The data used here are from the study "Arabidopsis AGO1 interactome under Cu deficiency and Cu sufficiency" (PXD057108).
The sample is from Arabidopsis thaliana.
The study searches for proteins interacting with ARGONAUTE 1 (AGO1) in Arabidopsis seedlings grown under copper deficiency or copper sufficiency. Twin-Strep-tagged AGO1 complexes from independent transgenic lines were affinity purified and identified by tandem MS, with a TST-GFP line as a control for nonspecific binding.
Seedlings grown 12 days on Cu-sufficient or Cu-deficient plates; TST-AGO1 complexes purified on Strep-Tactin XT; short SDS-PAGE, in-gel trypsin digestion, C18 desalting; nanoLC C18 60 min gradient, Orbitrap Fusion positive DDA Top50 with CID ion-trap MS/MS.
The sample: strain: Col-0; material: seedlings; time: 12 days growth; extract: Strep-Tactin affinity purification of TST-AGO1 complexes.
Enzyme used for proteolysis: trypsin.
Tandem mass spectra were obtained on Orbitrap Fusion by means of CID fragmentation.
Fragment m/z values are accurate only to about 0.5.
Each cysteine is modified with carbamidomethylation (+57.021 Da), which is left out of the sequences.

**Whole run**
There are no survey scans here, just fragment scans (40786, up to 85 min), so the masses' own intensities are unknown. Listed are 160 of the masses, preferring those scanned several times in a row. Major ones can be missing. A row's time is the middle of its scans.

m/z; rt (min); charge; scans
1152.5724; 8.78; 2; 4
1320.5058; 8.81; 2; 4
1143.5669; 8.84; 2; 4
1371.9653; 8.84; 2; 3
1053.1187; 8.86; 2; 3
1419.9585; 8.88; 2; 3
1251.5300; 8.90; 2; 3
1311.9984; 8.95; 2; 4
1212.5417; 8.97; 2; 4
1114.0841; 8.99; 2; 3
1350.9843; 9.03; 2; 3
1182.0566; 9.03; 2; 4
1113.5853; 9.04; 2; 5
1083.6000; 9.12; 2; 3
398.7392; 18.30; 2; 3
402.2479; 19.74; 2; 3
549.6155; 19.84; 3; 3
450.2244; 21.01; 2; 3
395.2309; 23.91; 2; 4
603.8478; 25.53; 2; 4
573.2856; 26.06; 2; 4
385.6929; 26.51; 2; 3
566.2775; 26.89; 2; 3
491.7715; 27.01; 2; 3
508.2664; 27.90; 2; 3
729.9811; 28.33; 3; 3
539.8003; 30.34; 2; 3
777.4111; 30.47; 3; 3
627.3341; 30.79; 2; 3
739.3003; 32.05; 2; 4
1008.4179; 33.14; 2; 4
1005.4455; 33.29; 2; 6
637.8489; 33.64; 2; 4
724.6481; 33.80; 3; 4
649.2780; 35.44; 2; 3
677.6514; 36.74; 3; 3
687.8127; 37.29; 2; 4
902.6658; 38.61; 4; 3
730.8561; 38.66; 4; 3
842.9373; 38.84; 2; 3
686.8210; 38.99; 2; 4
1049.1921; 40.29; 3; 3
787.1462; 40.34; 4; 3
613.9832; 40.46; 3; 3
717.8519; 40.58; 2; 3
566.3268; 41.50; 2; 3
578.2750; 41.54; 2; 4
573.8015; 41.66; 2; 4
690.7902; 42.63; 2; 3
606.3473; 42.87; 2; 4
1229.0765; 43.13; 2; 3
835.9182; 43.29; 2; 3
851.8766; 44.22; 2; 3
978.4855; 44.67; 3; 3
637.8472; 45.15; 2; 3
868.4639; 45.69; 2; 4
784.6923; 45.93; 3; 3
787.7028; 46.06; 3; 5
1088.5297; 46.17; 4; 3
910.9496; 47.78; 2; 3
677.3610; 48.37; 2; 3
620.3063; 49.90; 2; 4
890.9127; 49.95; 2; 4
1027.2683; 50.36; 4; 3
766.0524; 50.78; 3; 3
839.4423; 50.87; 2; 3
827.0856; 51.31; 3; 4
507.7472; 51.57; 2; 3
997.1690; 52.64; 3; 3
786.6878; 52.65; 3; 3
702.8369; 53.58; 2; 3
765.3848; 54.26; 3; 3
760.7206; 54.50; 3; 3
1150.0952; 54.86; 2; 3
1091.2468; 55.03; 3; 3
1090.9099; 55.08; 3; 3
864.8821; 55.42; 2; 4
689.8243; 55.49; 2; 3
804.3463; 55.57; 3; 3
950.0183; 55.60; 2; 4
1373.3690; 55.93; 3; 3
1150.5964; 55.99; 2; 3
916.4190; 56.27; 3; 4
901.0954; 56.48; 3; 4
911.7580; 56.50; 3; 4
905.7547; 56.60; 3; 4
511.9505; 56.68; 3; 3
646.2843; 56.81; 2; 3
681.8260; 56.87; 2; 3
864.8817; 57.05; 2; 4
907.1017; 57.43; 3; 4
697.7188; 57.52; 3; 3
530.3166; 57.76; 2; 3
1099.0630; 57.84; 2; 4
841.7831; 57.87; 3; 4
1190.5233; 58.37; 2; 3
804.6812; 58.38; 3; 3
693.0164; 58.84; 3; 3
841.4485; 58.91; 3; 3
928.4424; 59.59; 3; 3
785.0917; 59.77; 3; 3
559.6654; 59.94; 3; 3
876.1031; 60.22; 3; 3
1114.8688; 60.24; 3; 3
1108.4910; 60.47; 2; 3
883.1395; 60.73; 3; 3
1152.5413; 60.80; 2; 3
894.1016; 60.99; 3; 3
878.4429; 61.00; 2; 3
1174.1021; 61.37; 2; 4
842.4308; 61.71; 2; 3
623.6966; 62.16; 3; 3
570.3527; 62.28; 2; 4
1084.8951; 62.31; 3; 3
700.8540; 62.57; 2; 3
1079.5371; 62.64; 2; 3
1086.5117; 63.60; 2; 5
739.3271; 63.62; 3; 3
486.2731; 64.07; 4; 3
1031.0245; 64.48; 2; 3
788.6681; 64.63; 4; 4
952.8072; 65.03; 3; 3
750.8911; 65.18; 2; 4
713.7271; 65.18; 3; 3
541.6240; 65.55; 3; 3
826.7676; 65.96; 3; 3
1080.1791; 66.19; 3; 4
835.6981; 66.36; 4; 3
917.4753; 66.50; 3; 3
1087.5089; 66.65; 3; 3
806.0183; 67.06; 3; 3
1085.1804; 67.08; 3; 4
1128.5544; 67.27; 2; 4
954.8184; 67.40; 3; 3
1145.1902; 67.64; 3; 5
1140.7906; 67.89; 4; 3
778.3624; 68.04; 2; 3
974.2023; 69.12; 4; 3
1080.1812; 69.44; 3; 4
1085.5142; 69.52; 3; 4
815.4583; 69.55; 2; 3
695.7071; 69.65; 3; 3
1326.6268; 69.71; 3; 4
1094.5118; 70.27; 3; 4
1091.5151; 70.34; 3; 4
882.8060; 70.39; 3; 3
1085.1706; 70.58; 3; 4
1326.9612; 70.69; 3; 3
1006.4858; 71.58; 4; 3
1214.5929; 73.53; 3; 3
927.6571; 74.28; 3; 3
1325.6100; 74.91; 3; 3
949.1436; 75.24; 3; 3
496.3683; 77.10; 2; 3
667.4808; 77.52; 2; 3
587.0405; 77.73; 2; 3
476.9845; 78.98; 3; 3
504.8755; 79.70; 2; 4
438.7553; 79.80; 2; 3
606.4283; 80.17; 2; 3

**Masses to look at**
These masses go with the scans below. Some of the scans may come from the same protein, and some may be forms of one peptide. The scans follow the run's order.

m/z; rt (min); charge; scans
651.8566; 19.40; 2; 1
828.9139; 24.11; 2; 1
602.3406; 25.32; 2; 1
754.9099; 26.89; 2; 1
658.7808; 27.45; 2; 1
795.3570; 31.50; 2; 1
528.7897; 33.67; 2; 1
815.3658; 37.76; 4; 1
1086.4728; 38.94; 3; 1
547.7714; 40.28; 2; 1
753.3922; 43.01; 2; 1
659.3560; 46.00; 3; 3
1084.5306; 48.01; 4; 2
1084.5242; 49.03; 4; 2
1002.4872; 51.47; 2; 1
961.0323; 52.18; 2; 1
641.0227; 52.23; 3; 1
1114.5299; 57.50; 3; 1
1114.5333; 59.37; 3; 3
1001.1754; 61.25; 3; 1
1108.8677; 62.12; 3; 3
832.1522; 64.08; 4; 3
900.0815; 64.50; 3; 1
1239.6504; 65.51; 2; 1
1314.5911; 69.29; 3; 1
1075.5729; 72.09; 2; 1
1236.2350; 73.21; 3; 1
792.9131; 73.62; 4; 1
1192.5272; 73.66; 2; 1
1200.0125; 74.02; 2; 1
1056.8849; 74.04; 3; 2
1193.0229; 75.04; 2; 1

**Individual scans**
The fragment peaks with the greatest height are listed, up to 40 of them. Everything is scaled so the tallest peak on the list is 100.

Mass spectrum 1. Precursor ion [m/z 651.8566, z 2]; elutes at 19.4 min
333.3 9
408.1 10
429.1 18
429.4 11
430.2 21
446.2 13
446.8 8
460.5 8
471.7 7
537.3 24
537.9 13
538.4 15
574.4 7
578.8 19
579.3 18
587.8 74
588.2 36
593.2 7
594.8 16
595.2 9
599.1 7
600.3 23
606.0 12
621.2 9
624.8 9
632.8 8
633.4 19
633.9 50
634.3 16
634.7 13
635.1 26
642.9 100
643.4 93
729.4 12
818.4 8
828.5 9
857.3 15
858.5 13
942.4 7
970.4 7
Best candidate: NTIRDEKIGEK (confidence 99%)
Protein: Heat shock 70 kDa protein 3 (HSP70-3, O65719) (or a close relative)
Labelled peaks: y3 (333.3), y4 (446.2), y5 (574.4), y10++ (594.8), b5 (600.3), p-H2O++ (642.9), b6 (729.4), y7 (818.4), b7 (857.3), a8 (942.4), b8 (970.4)

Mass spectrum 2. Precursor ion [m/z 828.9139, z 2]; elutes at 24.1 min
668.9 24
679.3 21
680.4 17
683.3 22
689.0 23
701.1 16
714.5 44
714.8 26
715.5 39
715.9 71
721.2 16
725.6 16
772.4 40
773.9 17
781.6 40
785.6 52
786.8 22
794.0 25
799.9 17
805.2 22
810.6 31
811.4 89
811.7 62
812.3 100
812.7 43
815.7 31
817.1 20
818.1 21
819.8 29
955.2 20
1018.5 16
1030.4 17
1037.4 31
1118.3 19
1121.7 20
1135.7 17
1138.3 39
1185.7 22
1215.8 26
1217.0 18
Best candidate: LSNKPVGMNQDGPGSR (confidence 60%); alternatively something else (confidence 40%)
Protein: Ethylene-insensitive protein 2 (EIN2, Q9S814), if the peptide is right
Labelled peaks: b7-NH3 (679.3), y15++ (772.4), p-H2O++ (819.8), y10 (1018.5)

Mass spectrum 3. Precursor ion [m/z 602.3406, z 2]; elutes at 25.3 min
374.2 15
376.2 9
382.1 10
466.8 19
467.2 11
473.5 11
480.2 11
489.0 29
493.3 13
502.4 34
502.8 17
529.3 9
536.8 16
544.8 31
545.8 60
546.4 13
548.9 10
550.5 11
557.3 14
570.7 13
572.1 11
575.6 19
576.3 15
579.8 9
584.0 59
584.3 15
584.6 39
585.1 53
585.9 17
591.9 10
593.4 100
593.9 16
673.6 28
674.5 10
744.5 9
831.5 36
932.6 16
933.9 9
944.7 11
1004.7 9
Best candidate: ISATSAAEVAKR (confidence 99%)
Protein: Similarity to transcription regulator (Q9FK48)
Labelled peaks: y3 (374.2), y4 (473.5), y10++ (502.4), y11++ (545.8), b7-H2O or y5-H2O (584.3), p-H2O++ (593.4), y6 (673.6), y6 isotope (674.5), y7 (744.5), y8 (831.5), y9 (932.6)

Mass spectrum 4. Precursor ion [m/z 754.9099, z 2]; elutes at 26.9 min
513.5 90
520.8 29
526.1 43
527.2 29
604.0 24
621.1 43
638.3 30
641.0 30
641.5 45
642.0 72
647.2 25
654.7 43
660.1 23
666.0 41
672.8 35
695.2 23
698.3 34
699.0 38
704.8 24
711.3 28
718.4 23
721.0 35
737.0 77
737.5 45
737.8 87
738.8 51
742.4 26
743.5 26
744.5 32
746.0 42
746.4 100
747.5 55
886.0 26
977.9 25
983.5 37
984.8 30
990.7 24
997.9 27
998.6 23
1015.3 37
Best candidate: IRQQVSTAVTYDK (confidence 90%)
Protein: Fe-S cluster assembly factor HCF101, chloroplastic (HCF101, Q6STH5)
Labelled peaks: y4 or b4 (526.1), y12++ (698.3), p-H2O++ (746.0), y9 or b9 (983.5)

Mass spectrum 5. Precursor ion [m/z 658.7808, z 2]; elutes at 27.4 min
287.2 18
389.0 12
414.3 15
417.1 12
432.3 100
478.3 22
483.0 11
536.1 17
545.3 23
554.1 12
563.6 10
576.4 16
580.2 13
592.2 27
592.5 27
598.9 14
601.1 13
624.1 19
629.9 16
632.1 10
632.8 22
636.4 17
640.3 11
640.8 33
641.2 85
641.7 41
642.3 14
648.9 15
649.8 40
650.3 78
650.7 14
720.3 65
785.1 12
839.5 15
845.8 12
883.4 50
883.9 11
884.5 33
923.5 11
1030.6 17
Best candidate: GNDFYQNSSER (confidence 99%)
Protein: RNA binding (RRM/RBD/RNP motifs) family protein (At2g28540, A0A178VWU0)
Labelled peaks: b3 (287.2), b4-NH3 (417.1), y4 (478.3), b5-NH3 (580.2), y5 (592.2), p-H2O++ (649.8), y6 (720.3), b7 (839.5), y7 (883.4), y8 (1030.6)

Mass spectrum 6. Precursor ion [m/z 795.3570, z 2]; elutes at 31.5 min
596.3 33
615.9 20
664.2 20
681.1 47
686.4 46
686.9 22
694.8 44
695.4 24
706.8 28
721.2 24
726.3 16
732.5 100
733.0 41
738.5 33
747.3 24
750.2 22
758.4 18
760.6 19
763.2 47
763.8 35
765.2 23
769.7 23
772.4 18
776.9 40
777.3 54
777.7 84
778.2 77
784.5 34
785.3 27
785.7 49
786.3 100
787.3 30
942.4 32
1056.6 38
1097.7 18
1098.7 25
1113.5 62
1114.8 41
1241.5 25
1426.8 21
Best candidate: SNFQGNTNMYGSAAK (confidence 90%)
Protein: RNA binding (RRM/RBD/RNP motifs) family protein (At2g28540, A0A178VWU0)
Labelled peaks: y6 (596.3), y13++ (694.8), p-H2O++ (786.3), y9 (942.4), y10 (1056.6), y11 (1113.5), y12 (1241.5)

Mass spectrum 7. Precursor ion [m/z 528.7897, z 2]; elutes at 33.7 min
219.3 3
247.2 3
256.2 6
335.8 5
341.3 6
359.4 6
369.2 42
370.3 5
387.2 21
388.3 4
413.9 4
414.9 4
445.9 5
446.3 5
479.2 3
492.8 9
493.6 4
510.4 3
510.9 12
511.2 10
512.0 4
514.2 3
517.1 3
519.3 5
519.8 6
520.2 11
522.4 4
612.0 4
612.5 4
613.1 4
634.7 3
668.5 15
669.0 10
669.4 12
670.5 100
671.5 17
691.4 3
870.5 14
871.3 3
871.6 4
Best candidate: SVSIPETPAR (confidence 90%)
Protein: Zinc finger CCCH domain-containing protein 19 (NERD, Q9SIV5)
Labelled peaks: b3-H2O (256.2), y6++ (335.8), a4 (359.4), b4-H2O (369.2), b4-H2O isotope (370.3), b4 (387.2), b4 isotope (388.3), p-H2O++ (519.8), y6 (670.5), y6 isotope (671.5), y8 (870.5)

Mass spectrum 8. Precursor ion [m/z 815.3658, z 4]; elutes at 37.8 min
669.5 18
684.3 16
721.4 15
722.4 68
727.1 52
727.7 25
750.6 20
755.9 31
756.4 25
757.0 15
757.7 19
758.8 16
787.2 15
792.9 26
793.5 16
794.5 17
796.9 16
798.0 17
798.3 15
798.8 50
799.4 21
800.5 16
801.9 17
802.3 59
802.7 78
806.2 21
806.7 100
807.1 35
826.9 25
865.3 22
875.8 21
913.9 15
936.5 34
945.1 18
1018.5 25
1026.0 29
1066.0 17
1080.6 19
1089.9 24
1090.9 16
Best candidate: QAQQQQHYGSHGYPNYYQSQTEMSLER (confidence 90%)
Protein: GBF-interacting protein 1 N-terminal domain-containing protein (At1g29370, A0A178WAI2)
Labelled peaks: b18+++ (727.1), b20+++ (798.8), b14++ (806.2), y7 (865.3), b17++ (1026.0), y9 (1080.6), b18++ (1089.9)

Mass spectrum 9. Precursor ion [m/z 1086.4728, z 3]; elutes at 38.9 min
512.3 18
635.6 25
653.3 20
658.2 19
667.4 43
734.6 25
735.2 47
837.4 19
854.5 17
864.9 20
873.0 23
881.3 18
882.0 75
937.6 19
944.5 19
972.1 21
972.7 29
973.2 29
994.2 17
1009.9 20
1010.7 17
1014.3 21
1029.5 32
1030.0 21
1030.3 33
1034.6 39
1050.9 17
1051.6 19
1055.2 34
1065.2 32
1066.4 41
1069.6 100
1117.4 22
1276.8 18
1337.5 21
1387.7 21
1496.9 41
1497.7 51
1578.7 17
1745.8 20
Best candidate: [-17.0265]-QAQQQQHYGSHGYPNYYQSQTEM[+15.9949]SLER (confidence 90%)
Protein: GBF-interacting protein 1 N-terminal domain-containing protein (At1g29370, A0A178WAI2)
Labelled peaks: b12++ (667.4), b15++ (854.5), y7 or y14++ (881.3), b9-H2O (1034.6), b11 (1276.8), y11 (1387.7), b13 (1496.9)

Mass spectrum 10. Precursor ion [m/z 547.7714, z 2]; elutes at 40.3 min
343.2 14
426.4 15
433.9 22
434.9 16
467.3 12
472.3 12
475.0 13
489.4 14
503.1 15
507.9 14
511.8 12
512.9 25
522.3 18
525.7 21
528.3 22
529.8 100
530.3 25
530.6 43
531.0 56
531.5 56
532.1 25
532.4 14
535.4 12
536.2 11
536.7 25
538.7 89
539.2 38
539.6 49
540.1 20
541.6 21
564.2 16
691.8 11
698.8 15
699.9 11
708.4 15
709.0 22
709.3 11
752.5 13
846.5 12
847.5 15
Best candidate: FTDSLGMAPR (confidence 90%)
Protein: RNA binding (RRM/RBD/RNP motifs) family protein (At2g28540, A0A178VWU0)
Labelled peaks: y3 (343.2), y5 (531.5), p-H2O++ (538.7), b5 (564.2), b7 (752.5), y8 (846.5)

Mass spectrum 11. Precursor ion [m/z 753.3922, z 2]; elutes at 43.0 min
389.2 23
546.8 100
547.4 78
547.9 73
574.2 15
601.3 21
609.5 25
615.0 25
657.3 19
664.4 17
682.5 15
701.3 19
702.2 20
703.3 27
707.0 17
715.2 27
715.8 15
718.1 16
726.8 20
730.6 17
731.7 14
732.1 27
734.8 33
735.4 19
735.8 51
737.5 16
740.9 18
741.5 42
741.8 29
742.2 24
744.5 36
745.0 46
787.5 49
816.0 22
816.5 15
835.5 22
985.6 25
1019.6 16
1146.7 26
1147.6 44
Best candidate: FIDQSQGNNLLTR (confidence 90%)
Protein: RNA binding (RRM/RBD/RNP motifs) family protein (At2g28540, A0A178VWU0)
Labelled peaks: y3 (389.2), b5-NH3 (574.2), b6-H2O (701.3), y6 (730.6), p-H2O++ (744.5), y7 (787.5)

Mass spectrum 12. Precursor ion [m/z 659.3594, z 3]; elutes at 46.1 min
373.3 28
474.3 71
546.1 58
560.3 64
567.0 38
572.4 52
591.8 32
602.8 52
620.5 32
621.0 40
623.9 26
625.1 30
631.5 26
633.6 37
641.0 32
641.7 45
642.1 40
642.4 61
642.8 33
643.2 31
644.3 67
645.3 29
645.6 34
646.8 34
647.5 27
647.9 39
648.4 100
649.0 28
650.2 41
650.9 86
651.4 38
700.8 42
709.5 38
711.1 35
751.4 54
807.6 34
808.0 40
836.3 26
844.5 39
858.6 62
Best candidate: SIREGFISKGEEAATKPR (confidence 45%); alternatively something else (confidence 55%)
Protein: Putative RING zinc finger protein (Q8LBX0), if the peptide is right
Labelled peaks: y5 (572.4), b11++ (602.8), y12++ (644.3)

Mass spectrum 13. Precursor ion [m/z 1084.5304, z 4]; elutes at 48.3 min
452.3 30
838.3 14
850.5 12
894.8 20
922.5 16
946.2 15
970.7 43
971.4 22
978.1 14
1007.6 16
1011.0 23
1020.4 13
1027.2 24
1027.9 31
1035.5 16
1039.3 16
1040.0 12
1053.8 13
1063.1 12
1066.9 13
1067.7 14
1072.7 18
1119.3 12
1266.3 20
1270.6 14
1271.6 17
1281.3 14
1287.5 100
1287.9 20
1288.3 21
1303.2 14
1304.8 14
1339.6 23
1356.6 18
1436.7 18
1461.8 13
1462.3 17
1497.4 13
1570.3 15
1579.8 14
Best candidate: unknown

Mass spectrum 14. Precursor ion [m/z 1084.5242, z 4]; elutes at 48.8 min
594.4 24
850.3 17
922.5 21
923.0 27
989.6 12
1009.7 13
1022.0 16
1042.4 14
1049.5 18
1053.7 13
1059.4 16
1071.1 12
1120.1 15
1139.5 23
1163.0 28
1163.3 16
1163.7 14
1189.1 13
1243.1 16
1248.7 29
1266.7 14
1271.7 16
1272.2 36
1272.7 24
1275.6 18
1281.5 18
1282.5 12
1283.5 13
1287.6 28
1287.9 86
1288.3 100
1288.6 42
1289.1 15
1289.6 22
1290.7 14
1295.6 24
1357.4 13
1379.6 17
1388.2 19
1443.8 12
Best candidate: no reliable match

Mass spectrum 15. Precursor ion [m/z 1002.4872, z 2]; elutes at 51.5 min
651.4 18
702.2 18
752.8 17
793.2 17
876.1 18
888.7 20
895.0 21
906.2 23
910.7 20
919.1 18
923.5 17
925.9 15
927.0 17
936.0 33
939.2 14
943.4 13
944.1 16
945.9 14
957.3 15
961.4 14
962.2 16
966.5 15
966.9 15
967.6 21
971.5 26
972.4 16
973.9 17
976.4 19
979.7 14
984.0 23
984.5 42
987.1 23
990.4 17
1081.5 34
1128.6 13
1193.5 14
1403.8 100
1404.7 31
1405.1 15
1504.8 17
Best candidate: SQNGLTPGPAPGFENFAGSR (confidence 90%)
Protein: Ethylene-insensitive protein 2 (EIN2, Q9S814)
Labelled peaks: y6 (651.4), y18++ (895.0), b10 (923.5), y9-H2O (966.5), y9 (984.5), y10 (1081.5), y14 (1403.8), y14 isotope (1404.7), y15 (1504.8)

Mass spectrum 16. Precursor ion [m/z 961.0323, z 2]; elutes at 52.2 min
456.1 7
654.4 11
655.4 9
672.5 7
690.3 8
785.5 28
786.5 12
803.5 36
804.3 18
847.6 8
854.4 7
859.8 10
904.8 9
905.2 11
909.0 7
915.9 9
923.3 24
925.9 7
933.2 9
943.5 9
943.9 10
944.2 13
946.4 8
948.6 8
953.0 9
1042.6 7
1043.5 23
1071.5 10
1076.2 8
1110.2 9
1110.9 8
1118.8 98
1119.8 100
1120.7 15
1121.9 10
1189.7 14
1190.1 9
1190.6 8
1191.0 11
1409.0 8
Best candidate: IASEISMAPPAVVSQPVPK (confidence 60%); alternatively something else (confidence 40%)
Protein: Zinc finger CCCH domain-containing protein 19 (NERD, Q9SIV5), if the peptide is right
Labelled peaks: b8-H2O (785.5), b8-H2O isotope (786.5), b8 (803.5), b8 isotope (804.3), y18++ (904.8), y11 (1118.8), y12 (1189.7)

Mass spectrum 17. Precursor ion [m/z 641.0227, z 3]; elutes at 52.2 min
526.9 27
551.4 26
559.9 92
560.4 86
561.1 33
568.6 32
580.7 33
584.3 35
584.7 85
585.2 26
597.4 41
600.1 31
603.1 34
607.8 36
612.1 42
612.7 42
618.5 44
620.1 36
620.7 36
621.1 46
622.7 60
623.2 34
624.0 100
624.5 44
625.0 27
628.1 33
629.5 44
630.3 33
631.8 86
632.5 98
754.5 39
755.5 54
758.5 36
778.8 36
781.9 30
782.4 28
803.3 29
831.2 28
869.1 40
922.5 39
Best candidate: IASEISMAPPAVVSQPVPK (confidence 60%); alternatively something else (confidence 40%)
Protein: Zinc finger CCCH domain-containing protein 19 (NERD, Q9SIV5), if the peptide is right
Labelled peaks: y11++ (559.9), b12++ (584.3), y7 (754.5), b8 (803.3), y17++ (869.1)

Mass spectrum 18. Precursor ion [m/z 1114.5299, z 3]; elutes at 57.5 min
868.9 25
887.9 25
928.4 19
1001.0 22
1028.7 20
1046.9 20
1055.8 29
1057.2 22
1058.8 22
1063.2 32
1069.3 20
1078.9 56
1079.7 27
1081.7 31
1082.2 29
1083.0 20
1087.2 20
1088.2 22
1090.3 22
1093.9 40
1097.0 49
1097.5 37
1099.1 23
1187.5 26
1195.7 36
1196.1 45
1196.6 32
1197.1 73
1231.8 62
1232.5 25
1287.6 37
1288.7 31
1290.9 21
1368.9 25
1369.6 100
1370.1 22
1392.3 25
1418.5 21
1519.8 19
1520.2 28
Best candidate: GM[+15.9949]VDSVFQ[+0.9840]APMGTGTHHAVLSSYEYVSQGLR (confidence 10%); alternatively GM[+15.9949]VDSVFQAPMGTGTHHAVLSSYEYVSQ[+0.9840]GLR (confidence 10%); alternatively something else (confidence 80%)
Protein: Ribulose bisphosphate carboxylase/oxygenase activase, chloroplastic (RCA, P10896), if the peptide is right
Labelled peaks, assuming the first: b26+++ (928.4), y29+++ (1046.9), y20++ (1081.7), y22++ (1195.7), y25++ (1369.6), y26++ (1418.5), y28++ (1520.2)

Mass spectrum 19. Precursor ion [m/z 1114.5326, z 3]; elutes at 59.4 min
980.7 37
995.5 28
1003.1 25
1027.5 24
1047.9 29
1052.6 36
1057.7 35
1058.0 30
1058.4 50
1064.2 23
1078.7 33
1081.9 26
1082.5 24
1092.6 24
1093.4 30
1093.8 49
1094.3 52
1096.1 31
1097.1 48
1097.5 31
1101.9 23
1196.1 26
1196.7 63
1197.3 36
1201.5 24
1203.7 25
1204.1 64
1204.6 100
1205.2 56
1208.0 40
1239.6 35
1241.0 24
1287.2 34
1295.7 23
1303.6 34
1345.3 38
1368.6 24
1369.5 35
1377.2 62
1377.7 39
Best candidate: no reliable match

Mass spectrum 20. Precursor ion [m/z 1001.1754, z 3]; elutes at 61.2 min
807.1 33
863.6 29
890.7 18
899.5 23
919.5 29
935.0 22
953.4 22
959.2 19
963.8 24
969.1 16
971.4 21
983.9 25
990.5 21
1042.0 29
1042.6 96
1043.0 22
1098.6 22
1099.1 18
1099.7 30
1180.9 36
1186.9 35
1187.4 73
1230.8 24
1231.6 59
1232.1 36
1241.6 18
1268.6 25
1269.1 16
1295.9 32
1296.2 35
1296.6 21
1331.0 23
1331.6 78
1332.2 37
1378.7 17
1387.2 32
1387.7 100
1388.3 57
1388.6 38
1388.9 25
Best candidate: VQLAETYLSQAALGDAN[+0.9840]ADAIGRGTFYGK (confidence 60%); alternatively something else (confidence 40%)
Protein: Ribulose bisphosphate carboxylase/oxygenase activase, chloroplastic (RCA, P10896), if the peptide is right
Labelled peaks: y18++ (899.5), y19++ (935.0), y21++ (1042.6), y22++ (1099.1), y23++ (1180.9), y24++ (1231.6), y25++ (1295.9), y26++ (1331.6), y27-H2O++ (1378.7), y27++ (1387.7)

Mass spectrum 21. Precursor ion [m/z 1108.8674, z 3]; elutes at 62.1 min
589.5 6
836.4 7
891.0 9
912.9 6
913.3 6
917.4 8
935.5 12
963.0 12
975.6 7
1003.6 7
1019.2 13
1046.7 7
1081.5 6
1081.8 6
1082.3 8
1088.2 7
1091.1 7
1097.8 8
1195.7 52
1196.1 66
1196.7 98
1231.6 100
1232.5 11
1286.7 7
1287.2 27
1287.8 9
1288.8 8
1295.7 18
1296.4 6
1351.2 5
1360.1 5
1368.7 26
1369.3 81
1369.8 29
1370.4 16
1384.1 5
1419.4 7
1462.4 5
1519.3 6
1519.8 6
Best candidate: GMVDSVFQAPMGTGTHHAVLSSYEYVSQGLR (confidence 60%); alternatively something else (confidence 40%)
Protein: Ribulose bisphosphate carboxylase/oxygenase activase, chloroplastic (RCA, P10896), if the peptide is right
Labelled peaks: b6 (589.5), a8 (836.4), b9-H2O (917.4), b9 (935.5), b20++ (1019.2), y20++ (1081.5), y22++ (1195.7), y25++ (1368.7)

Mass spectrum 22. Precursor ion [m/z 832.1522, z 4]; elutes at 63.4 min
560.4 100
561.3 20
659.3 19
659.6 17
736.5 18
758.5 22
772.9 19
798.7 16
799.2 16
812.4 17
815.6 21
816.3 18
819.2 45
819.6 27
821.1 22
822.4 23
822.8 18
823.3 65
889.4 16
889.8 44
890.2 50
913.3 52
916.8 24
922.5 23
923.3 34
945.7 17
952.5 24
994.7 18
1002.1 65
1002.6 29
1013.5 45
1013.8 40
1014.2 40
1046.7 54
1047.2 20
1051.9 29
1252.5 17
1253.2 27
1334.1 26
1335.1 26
Best candidate: GMVDSVFQAPMGTGTHHAVLSSYEYVSQGLR via the M+1 peak (confidence 30%); alternatively GMVDSVFQ[+0.9840]APMGTGTHHAVLSSYEYVSQGLR (confidence 10%); alternatively something else (confidence 60%)
Protein: Ribulose bisphosphate carboxylase/oxygenase activase, chloroplastic (RCA, P10896), if the peptide is right
Labelled peaks, assuming the first: y5 (560.4), y5 isotope (561.3), y6 (659.3), y7 (822.4), b25+++ (889.8), b18++ (913.3), b26+++ (922.5), y16++ (923.3), y18++ (1002.6), y28+++ or b29+++ (1013.5), b24++ (1252.5)

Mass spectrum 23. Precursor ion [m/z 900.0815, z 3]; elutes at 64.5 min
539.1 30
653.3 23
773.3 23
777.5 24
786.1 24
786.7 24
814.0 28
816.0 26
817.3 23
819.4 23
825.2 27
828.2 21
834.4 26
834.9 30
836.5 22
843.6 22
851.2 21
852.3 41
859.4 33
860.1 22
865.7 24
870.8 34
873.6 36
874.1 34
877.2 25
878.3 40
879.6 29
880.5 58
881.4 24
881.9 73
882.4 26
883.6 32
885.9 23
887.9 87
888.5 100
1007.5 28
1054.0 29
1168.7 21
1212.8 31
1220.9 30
Best candidate: not identified

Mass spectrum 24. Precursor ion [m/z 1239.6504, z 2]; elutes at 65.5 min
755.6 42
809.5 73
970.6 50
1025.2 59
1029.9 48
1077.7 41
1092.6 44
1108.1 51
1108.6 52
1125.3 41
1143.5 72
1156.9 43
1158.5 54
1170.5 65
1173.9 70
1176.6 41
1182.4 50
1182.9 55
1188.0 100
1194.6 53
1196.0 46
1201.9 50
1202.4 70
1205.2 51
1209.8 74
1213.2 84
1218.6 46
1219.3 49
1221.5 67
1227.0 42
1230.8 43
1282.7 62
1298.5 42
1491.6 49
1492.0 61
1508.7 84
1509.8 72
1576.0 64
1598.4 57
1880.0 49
Best candidate: VPIICTGNDFSTLYAPLIRDGR (confidence 60%); alternatively something else (confidence 40%)
Protein: Ribulose bisphosphate carboxylase/oxygenase activase, chloroplastic (RCA, P10896), if the peptide is right
Labelled peaks: b9 (970.6), y10 (1173.9), p-H2O++ (1230.8), y13 (1508.7), y13 isotope (1509.8)

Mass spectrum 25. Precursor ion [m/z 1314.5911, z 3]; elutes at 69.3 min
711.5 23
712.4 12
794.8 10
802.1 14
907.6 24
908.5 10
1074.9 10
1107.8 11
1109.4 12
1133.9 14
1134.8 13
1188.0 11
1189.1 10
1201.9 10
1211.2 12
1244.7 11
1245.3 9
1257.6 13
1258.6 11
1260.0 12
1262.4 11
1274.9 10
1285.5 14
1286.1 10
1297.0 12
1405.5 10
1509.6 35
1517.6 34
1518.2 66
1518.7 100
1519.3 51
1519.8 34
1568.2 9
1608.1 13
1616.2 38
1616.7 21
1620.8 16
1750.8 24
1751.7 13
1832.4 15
Best candidate: GAQQVNLPVPEGCTDPVAENFDPTARSDDGTCVYNF via the M+1 peak (confidence 35%); alternatively something else (confidence 65%)
Protein: Ribulose bisphosphate carboxylase/oxygenase activase, chloroplastic (RCA, P10896), if the peptide is right
Labelled peaks: b7 (711.5), b7 isotope (712.4), y14++ (802.1), b9 (907.6), b9 isotope (908.5), y21++ (1188.0), y27++ (1517.6)

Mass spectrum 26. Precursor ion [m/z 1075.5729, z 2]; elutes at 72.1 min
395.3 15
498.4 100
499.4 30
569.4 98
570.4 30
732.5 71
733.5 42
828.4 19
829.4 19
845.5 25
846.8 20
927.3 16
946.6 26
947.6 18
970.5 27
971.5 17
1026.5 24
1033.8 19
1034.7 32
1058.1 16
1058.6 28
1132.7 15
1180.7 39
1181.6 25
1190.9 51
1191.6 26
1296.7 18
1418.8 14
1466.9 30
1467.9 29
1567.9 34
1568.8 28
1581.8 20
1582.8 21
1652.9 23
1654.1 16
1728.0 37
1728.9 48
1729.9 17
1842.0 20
Best candidate: VPIICTGNDFSTLYAPLIR (confidence 99%)
Protein: Ribulose bisphosphate carboxylase/oxygenase activase, chloroplastic (RCA, P10896)
Labelled peaks: a4 (395.3), y4 (498.4), y4 isotope (499.4), y5 (569.4), y5 isotope (570.4), y6 (732.5), y6 isotope (733.5), y7 (845.5), y8 (946.6), y8 isotope (947.6), b9 (970.5), b9 isotope (971.5), y18++ (1026.5), y9 (1033.8), y10 (1180.7), y10 isotope (1181.6), b13 (1418.8), y13 (1466.9), y13 isotope (1467.9), y14 (1567.9), y14 isotope (1568.8), b14 (1581.8), b14 isotope (1582.8), b15 (1652.9), y15 (1728.0), y15 isotope (1728.9)

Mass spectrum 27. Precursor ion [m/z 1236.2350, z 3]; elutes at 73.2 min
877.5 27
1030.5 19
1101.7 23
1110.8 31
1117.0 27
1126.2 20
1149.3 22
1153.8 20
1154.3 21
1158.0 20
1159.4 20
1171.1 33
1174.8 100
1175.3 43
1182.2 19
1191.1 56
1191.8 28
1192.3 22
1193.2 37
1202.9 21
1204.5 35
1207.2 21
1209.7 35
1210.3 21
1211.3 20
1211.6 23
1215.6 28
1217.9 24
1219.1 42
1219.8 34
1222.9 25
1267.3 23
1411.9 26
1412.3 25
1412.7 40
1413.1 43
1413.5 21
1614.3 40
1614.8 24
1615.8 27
Best candidate: EGPPVFEQPEM[+15.9949]TYEKLMEYGN[+0.9840]MLVMEQENVK (confidence 10%); alternatively EGPPVFEQPEMTYEKLM[+15.9949]EYGN[+0.9840]MLVMEQENVK (confidence 10%); alternatively EGPPVFEQPEMTYEKLMEYGN[+0.9840]M[+15.9949]LVMEQENVK (confidence 5%); alternatively something else (confidence 75%)
Protein: Ribulose bisphosphate carboxylase/oxygenase activase, chloroplastic (RCA, P10896), if the peptide is right
Labelled peaks, assuming the first: y7 (877.5), b19++ (1158.0), y19++ (1175.3), y30+++ (1193.2), y23++ (1412.3), y26++ (1614.3)

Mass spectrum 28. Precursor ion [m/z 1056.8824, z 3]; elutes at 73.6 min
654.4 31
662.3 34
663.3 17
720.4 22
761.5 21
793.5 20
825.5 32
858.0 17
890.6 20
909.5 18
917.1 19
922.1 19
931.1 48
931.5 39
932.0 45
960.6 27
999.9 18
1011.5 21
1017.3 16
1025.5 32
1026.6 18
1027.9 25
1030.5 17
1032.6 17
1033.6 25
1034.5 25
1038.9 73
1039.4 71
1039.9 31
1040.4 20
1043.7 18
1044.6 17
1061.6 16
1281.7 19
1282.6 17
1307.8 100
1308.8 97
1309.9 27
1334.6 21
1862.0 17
Best candidate: TDKIKDEDIVTLVDQFPGQSIDFFGALR via the M+1 peak (confidence 35%); alternatively TDKIKDEDIVTLVDQ[+0.9840]FPGQSIDFFGALR (confidence 20%); alternatively something else (confidence 45%)
Protein: Ribulose bisphosphate carboxylase/oxygenase activase, chloroplastic (RCA, P10896), if the peptide is right
Labelled peaks, assuming the first: y12++ (654.4), b14++ (793.5), y7 (825.5), b16-H2O++ (922.1), b16++ (931.1), y9 (1025.5), y9 isotope (1026.6), a9 (1030.5), y12 (1307.8), y12 isotope (1308.8)

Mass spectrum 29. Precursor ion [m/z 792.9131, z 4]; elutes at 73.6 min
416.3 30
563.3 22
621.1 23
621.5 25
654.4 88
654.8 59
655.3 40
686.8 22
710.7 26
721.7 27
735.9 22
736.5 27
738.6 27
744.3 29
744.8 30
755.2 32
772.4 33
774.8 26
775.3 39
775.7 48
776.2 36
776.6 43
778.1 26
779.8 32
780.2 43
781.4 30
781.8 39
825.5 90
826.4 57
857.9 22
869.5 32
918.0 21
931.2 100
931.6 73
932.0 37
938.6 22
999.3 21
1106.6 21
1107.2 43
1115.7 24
Best candidate: TDKIKDEDIVTLVDQFPGQSIDFFGALR via the M+1 peak (confidence 60%); alternatively TDKIKDEDIVTLVDQ[+0.9840]FPGQSIDFFGALR (confidence 15%); alternatively something else (confidence 25%)
Protein: Ribulose bisphosphate carboxylase/oxygenase activase, chloroplastic (RCA, P10896), if the peptide is right
Labelled peaks, assuming the first: y4 (416.3), y5 (563.3), b16+++ or b11-H2O++ (621.1), y12++ (654.4), b12++ (686.8), b13++ (735.9), b20+++ (744.3), b21+++ (781.8), y7 (825.5), y7 isotope (826.4), b15++ (857.9), b23+++ (869.5), b16++ (931.2), y8 (938.6), b20-H2O++ (1106.6), b20++ (1115.7)

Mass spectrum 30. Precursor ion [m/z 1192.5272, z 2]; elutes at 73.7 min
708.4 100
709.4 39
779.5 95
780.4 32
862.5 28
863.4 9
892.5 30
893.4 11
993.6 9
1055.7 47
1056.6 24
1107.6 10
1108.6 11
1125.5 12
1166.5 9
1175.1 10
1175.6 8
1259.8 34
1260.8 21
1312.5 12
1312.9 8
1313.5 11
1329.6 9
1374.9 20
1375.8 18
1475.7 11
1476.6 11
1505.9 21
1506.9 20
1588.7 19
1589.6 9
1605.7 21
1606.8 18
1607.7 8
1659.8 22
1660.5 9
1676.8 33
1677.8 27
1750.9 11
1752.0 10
Best candidate: QYNLDNMMDGFYIAPAFMDK (confidence 90%)
Protein: Ribulose bisphosphate carboxylase/oxygenase activase, chloroplastic (RCA, P10896)
Labelled peaks: y6 (708.4), y6 isotope (709.4), y7 (779.5), y7 isotope (780.4), b7-NH3 (862.5), b7-NH3 isotope (863.4), y8 (892.5), y8 isotope (893.4), b8-NH3 (993.6), y9 (1055.7), y9 isotope (1056.6), b9-H2O (1107.6), b9-NH3 (1108.6), b9 (1125.5), y11 (1259.8), y11 isotope (1260.8), b11-NH3 (1312.5), b11 (1329.6), y12 (1374.9), y12 isotope (1375.8), b12-NH3 (1475.7), b12-NH3 isotope (1476.6), y13 (1505.9), y13 isotope (1506.9), b13-NH3 (1588.7), b13-NH3 isotope (1589.6), b13 (1605.7), b13 isotope (1606.8), b14-NH3 (1659.8), b14 (1676.8), b14 isotope (1677.8), y15 (1750.9), y15 isotope (1752.0)

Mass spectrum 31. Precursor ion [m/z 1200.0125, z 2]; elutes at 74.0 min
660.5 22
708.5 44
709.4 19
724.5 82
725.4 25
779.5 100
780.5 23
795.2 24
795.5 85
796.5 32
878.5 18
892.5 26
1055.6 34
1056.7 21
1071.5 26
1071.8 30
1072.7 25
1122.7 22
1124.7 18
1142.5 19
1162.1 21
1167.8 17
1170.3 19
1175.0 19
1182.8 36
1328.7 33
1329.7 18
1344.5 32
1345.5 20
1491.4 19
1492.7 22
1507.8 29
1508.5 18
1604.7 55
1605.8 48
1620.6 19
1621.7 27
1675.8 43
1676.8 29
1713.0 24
Best candidate: [-17.0265]-QYNLDNM[+15.9949]MDGFYIAPAFM[+15.9949]DK (confidence 45%); alternatively [-17.0265]-QYNLDNMM[+15.9949]DGFYIAPAFM[+15.9949]DK (confidence 30%); alternatively [-17.0265]-QYNLDNM[+15.9949]M[+15.9949]DGFYIAPAFMDK (confidence 15%)
Protein: Ribulose bisphosphate carboxylase/oxygenase activase, chloroplastic (RCA, P10896)
Labelled peaks, assuming the first: y6 (724.5), y6 isotope (725.4), y7 (795.5), y7 isotope (796.5), b7 (878.5), y9 (1071.8), y9 isotope (1072.7), b9 (1124.7), b11 (1328.7), b11 isotope (1329.7), b12 (1491.4), b13 (1604.7), b13 isotope (1605.8), b14 (1675.8), b14 isotope (1676.8)

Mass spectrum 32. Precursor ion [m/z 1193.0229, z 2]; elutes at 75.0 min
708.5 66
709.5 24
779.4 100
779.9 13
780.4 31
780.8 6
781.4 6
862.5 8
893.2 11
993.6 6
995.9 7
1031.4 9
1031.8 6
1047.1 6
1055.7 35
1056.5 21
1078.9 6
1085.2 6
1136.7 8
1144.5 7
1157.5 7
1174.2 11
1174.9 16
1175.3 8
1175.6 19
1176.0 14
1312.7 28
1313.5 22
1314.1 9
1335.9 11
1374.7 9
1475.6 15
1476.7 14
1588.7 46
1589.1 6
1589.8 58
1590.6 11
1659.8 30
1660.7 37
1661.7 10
Best candidate: QYNLDN[+0.9840]MMDGFYIAPAFMDK (confidence 40%); alternatively QYN[+0.9840]LDNMMDGFYIAPAFMDK (confidence 30%); alternatively Q[+0.9840]YNLDNMMDGFYIAPAFMDK (confidence 15%); alternatively something else (confidence 15%)
Protein: Ribulose bisphosphate carboxylase/oxygenase activase, chloroplastic (RCA, P10896)
Labelled peaks, assuming the first: y6 (708.5), y6 isotope (709.5), y7 (779.4), b7-H2O (862.5), b8-H2O (993.6), y9 (1055.7), y9 isotope (1056.5), b11-H2O (1312.7), y12 (1374.7), b12-H2O (1475.6), b13-H2O (1588.7), b13-NH3 (1589.8), b13-NH3 isotope (1590.6), b14-H2O (1659.8), b14-NH3 (1660.7), b14-NH3 isotope (1661.7)

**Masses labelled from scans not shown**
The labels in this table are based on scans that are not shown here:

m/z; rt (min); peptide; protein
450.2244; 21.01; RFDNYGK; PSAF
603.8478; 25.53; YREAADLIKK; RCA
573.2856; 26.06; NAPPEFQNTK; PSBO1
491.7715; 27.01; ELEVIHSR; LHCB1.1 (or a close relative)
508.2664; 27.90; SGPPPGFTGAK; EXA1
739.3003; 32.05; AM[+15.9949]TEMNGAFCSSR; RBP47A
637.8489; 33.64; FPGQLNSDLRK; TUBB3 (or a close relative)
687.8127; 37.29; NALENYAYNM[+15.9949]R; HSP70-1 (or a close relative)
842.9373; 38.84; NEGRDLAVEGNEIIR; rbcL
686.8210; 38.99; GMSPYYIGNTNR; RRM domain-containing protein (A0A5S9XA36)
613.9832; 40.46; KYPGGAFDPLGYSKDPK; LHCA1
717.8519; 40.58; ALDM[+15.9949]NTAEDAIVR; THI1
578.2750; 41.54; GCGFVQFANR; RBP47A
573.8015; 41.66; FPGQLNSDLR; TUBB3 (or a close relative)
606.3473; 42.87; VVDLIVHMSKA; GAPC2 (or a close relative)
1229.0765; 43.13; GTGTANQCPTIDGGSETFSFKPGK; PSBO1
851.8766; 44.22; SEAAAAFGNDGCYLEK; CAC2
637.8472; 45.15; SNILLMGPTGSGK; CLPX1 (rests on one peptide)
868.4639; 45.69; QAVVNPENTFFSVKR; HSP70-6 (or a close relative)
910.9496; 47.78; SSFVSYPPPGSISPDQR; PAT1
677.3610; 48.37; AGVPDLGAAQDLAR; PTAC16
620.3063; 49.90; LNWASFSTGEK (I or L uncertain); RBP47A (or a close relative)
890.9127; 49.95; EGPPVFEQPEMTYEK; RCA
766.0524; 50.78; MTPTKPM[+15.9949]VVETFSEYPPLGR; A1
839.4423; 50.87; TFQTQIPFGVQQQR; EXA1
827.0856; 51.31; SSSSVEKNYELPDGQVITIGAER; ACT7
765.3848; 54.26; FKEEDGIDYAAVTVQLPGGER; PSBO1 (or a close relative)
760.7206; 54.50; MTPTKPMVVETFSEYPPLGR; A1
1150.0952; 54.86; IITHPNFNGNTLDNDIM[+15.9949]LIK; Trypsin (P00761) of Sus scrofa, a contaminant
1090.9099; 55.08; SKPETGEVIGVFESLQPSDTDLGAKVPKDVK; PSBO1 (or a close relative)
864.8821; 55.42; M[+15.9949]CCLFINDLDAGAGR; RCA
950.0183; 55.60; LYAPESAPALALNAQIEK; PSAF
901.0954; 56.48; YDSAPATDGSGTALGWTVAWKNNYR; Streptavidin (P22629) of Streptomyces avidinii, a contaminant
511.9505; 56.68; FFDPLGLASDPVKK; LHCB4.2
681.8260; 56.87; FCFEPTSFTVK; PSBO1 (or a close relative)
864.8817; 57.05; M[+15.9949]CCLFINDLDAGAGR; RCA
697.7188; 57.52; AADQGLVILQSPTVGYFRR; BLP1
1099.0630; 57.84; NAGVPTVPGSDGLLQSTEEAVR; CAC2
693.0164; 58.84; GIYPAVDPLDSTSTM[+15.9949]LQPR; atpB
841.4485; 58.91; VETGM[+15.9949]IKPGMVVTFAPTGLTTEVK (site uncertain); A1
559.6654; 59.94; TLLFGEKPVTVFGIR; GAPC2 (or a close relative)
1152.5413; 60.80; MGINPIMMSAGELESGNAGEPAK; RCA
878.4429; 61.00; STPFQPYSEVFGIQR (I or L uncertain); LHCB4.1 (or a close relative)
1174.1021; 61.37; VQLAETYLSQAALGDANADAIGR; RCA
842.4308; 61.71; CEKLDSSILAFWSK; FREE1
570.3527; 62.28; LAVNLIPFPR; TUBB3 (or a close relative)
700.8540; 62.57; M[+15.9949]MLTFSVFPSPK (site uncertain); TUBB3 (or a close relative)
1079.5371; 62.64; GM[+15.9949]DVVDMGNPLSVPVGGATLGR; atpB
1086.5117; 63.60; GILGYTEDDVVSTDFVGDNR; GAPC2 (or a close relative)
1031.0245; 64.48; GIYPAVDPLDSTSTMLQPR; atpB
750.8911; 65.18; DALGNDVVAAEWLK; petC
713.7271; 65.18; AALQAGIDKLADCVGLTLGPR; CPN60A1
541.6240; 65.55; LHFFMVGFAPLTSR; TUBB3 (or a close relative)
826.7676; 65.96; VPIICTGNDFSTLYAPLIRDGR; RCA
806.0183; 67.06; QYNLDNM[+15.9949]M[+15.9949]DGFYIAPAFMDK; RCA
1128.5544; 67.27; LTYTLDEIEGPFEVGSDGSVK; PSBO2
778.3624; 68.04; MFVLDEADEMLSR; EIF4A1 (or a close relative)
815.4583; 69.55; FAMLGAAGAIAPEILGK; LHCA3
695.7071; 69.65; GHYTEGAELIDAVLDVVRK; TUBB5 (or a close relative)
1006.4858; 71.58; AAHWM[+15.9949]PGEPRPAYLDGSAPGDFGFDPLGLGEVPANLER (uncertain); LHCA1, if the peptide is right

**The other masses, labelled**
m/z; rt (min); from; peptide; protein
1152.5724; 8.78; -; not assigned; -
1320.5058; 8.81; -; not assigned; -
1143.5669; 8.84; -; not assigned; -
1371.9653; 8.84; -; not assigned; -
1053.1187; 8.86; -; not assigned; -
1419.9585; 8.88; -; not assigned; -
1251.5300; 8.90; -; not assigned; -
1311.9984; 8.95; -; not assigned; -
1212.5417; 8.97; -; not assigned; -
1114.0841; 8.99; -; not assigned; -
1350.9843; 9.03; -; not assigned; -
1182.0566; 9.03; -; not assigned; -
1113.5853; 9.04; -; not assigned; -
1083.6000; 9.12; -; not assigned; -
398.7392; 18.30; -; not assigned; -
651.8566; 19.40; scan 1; NTIRDEKIGEK; HSP70-3 (or a close relative)
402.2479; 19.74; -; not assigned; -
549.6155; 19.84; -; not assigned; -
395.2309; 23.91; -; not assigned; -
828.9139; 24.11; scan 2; LSNKPVGMNQDGPGSR (uncertain); EIN2, if the peptide is right
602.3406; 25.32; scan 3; ISATSAAEVAKR; Similarity to transcription regulator (Q9FK48)
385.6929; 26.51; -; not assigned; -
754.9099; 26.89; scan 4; IRQQVSTAVTYDK; HCF101
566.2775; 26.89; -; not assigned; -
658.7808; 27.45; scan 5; GNDFYQNSSER; RNA binding (RRM/RBD/RNP motifs) family protein (A0A178VWU0)
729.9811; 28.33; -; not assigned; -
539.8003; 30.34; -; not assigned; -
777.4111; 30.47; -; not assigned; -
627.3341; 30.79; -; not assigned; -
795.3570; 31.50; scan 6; SNFQGNTNMYGSAAK; RNA binding (RRM/RBD/RNP motifs) family protein (A0A178VWU0)
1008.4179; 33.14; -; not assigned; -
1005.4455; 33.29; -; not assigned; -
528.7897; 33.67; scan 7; SVSIPETPAR; NERD
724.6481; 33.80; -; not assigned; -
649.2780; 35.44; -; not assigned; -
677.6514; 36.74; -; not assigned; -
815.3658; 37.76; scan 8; QAQQQQHYGSHGYPNYYQSQTEMSLER; GBF-interacting protein 1 N-terminal domain-containing protein (A0A178WAI2)
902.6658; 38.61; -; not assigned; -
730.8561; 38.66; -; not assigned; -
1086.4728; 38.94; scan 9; [-17.0265]-QAQQQQHYGSHGYPNYYQSQTEM[+15.9949]SLER; GBF-interacting protein 1 N-terminal domain-containing protein (A0A178WAI2)
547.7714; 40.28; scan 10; FTDSLGMAPR; RNA binding (RRM/RBD/RNP motifs) family protein (A0A178VWU0)
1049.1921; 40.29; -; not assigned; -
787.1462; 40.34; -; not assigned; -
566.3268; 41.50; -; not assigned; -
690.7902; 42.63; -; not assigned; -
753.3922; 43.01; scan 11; FIDQSQGNNLLTR; RNA binding (RRM/RBD/RNP motifs) family protein (A0A178VWU0)
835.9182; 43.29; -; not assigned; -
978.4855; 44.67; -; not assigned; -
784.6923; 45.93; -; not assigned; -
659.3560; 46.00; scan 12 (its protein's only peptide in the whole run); SIREGFISKGEEAATKPR (only a guess); Putative RING zinc finger protein (Q8LBX0), if the peptide is right (rests on one peptide)
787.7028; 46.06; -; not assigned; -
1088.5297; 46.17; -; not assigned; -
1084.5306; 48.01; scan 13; not assigned; -
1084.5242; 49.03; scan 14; not assigned; -
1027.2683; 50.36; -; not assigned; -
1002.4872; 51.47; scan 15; SQNGLTPGPAPGFENFAGSR; EIN2
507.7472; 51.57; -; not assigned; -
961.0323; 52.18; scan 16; IASEISMAPPAVVSQPVPK (uncertain); NERD, if the peptide is right
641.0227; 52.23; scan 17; IASEISMAPPAVVSQPVPK (uncertain); NERD, if the peptide is right
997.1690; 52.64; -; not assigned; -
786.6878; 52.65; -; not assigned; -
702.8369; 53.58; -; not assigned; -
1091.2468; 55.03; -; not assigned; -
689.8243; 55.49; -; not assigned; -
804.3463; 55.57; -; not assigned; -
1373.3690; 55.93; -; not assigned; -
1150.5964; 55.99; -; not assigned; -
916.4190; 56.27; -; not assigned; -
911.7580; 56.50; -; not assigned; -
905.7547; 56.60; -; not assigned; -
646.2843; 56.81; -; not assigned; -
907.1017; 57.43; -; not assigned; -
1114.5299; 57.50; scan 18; GM[+15.9949]VDSVFQ[+0.9840]APMGTGTHHAVLSSYEYVSQGLR (only a guess); RCA, if the peptide is right
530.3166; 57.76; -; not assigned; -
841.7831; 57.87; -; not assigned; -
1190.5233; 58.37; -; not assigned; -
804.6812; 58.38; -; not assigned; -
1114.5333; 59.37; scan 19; not assigned; -
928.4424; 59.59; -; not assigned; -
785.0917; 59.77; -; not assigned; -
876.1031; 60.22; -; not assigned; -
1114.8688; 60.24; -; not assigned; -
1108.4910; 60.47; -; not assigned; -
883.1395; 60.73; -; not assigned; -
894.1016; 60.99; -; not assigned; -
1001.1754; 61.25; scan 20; VQLAETYLSQAALGDAN[+0.9840]ADAIGRGTFYGK (uncertain); RCA, if the peptide is right
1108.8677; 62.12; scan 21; GMVDSVFQAPMGTGTHHAVLSSYEYVSQGLR (uncertain); RCA, if the peptide is right
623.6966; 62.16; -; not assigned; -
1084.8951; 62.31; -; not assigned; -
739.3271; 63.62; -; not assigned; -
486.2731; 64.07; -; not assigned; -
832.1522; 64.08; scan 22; GMVDSVFQAPMGTGTHHAVLSSYEYVSQGLR via the M+1 peak (only a guess); RCA, if the peptide is right
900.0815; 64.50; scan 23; not assigned; -
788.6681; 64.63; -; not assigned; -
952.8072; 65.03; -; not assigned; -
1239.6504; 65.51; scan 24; VPIICTGNDFSTLYAPLIRDGR (uncertain); RCA, if the peptide is right
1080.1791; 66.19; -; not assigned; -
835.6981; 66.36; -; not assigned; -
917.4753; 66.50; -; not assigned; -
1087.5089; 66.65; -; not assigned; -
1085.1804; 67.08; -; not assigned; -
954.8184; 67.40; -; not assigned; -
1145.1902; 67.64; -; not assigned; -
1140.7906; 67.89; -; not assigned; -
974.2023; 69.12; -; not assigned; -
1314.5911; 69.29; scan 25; GAQQVNLPVPEGCTDPVAENFDPTARSDDGTCVYNF via the M+1 peak (only a guess); RCA, if the peptide is right
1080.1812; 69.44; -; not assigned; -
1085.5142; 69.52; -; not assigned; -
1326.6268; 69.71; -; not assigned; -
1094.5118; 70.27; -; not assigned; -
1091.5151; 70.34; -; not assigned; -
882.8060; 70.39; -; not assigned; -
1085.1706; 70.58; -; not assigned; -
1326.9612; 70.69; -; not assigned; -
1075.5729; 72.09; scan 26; VPIICTGNDFSTLYAPLIR; RCA
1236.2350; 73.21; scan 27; EGPPVFEQPEM[+15.9949]TYEKLMEYGN[+0.9840]MLVMEQENVK (only a guess); RCA, if the peptide is right
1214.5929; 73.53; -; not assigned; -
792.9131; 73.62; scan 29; TDKIKDEDIVTLVDQFPGQSIDFFGALR via the M+1 peak (uncertain); RCA, if the peptide is right
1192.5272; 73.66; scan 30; QYNLDNMMDGFYIAPAFMDK; RCA
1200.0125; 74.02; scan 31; [-17.0265]-QYNLDNM[+15.9949]MDGFYIAPAFM[+15.9949]DK (site uncertain); RCA
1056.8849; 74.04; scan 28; TDKIKDEDIVTLVDQFPGQSIDFFGALR via the M+1 peak (only a guess); RCA, if the peptide is right
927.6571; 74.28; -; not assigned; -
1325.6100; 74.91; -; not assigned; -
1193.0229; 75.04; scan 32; QYNLDN[+0.9840]MMDGFYIAPAFMDK (site uncertain); RCA
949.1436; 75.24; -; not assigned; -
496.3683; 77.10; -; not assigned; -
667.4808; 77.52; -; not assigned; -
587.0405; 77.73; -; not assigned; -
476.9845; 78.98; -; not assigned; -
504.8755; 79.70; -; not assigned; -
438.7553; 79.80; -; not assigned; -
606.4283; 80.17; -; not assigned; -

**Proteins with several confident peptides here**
- Scans 5, 6, 10 and 11: 4 peptides of RNA binding (RRM/RBD/RNP motifs) family protein (At2g28540, A0A178VWU0). These scans cover residues 714-724, 852-866 and 894-916 of its 960 residues.
- Scans 26, 30, 31 and 32: 2 peptides of Ribulose bisphosphate carboxylase/oxygenase activase, chloroplastic (RCA, P10896). These scans cover residues 121-140 and 278-296 of its 474 residues. Scans 18, 20, 21, 22, 24, 25, 27, 28 and 29 may belong here too.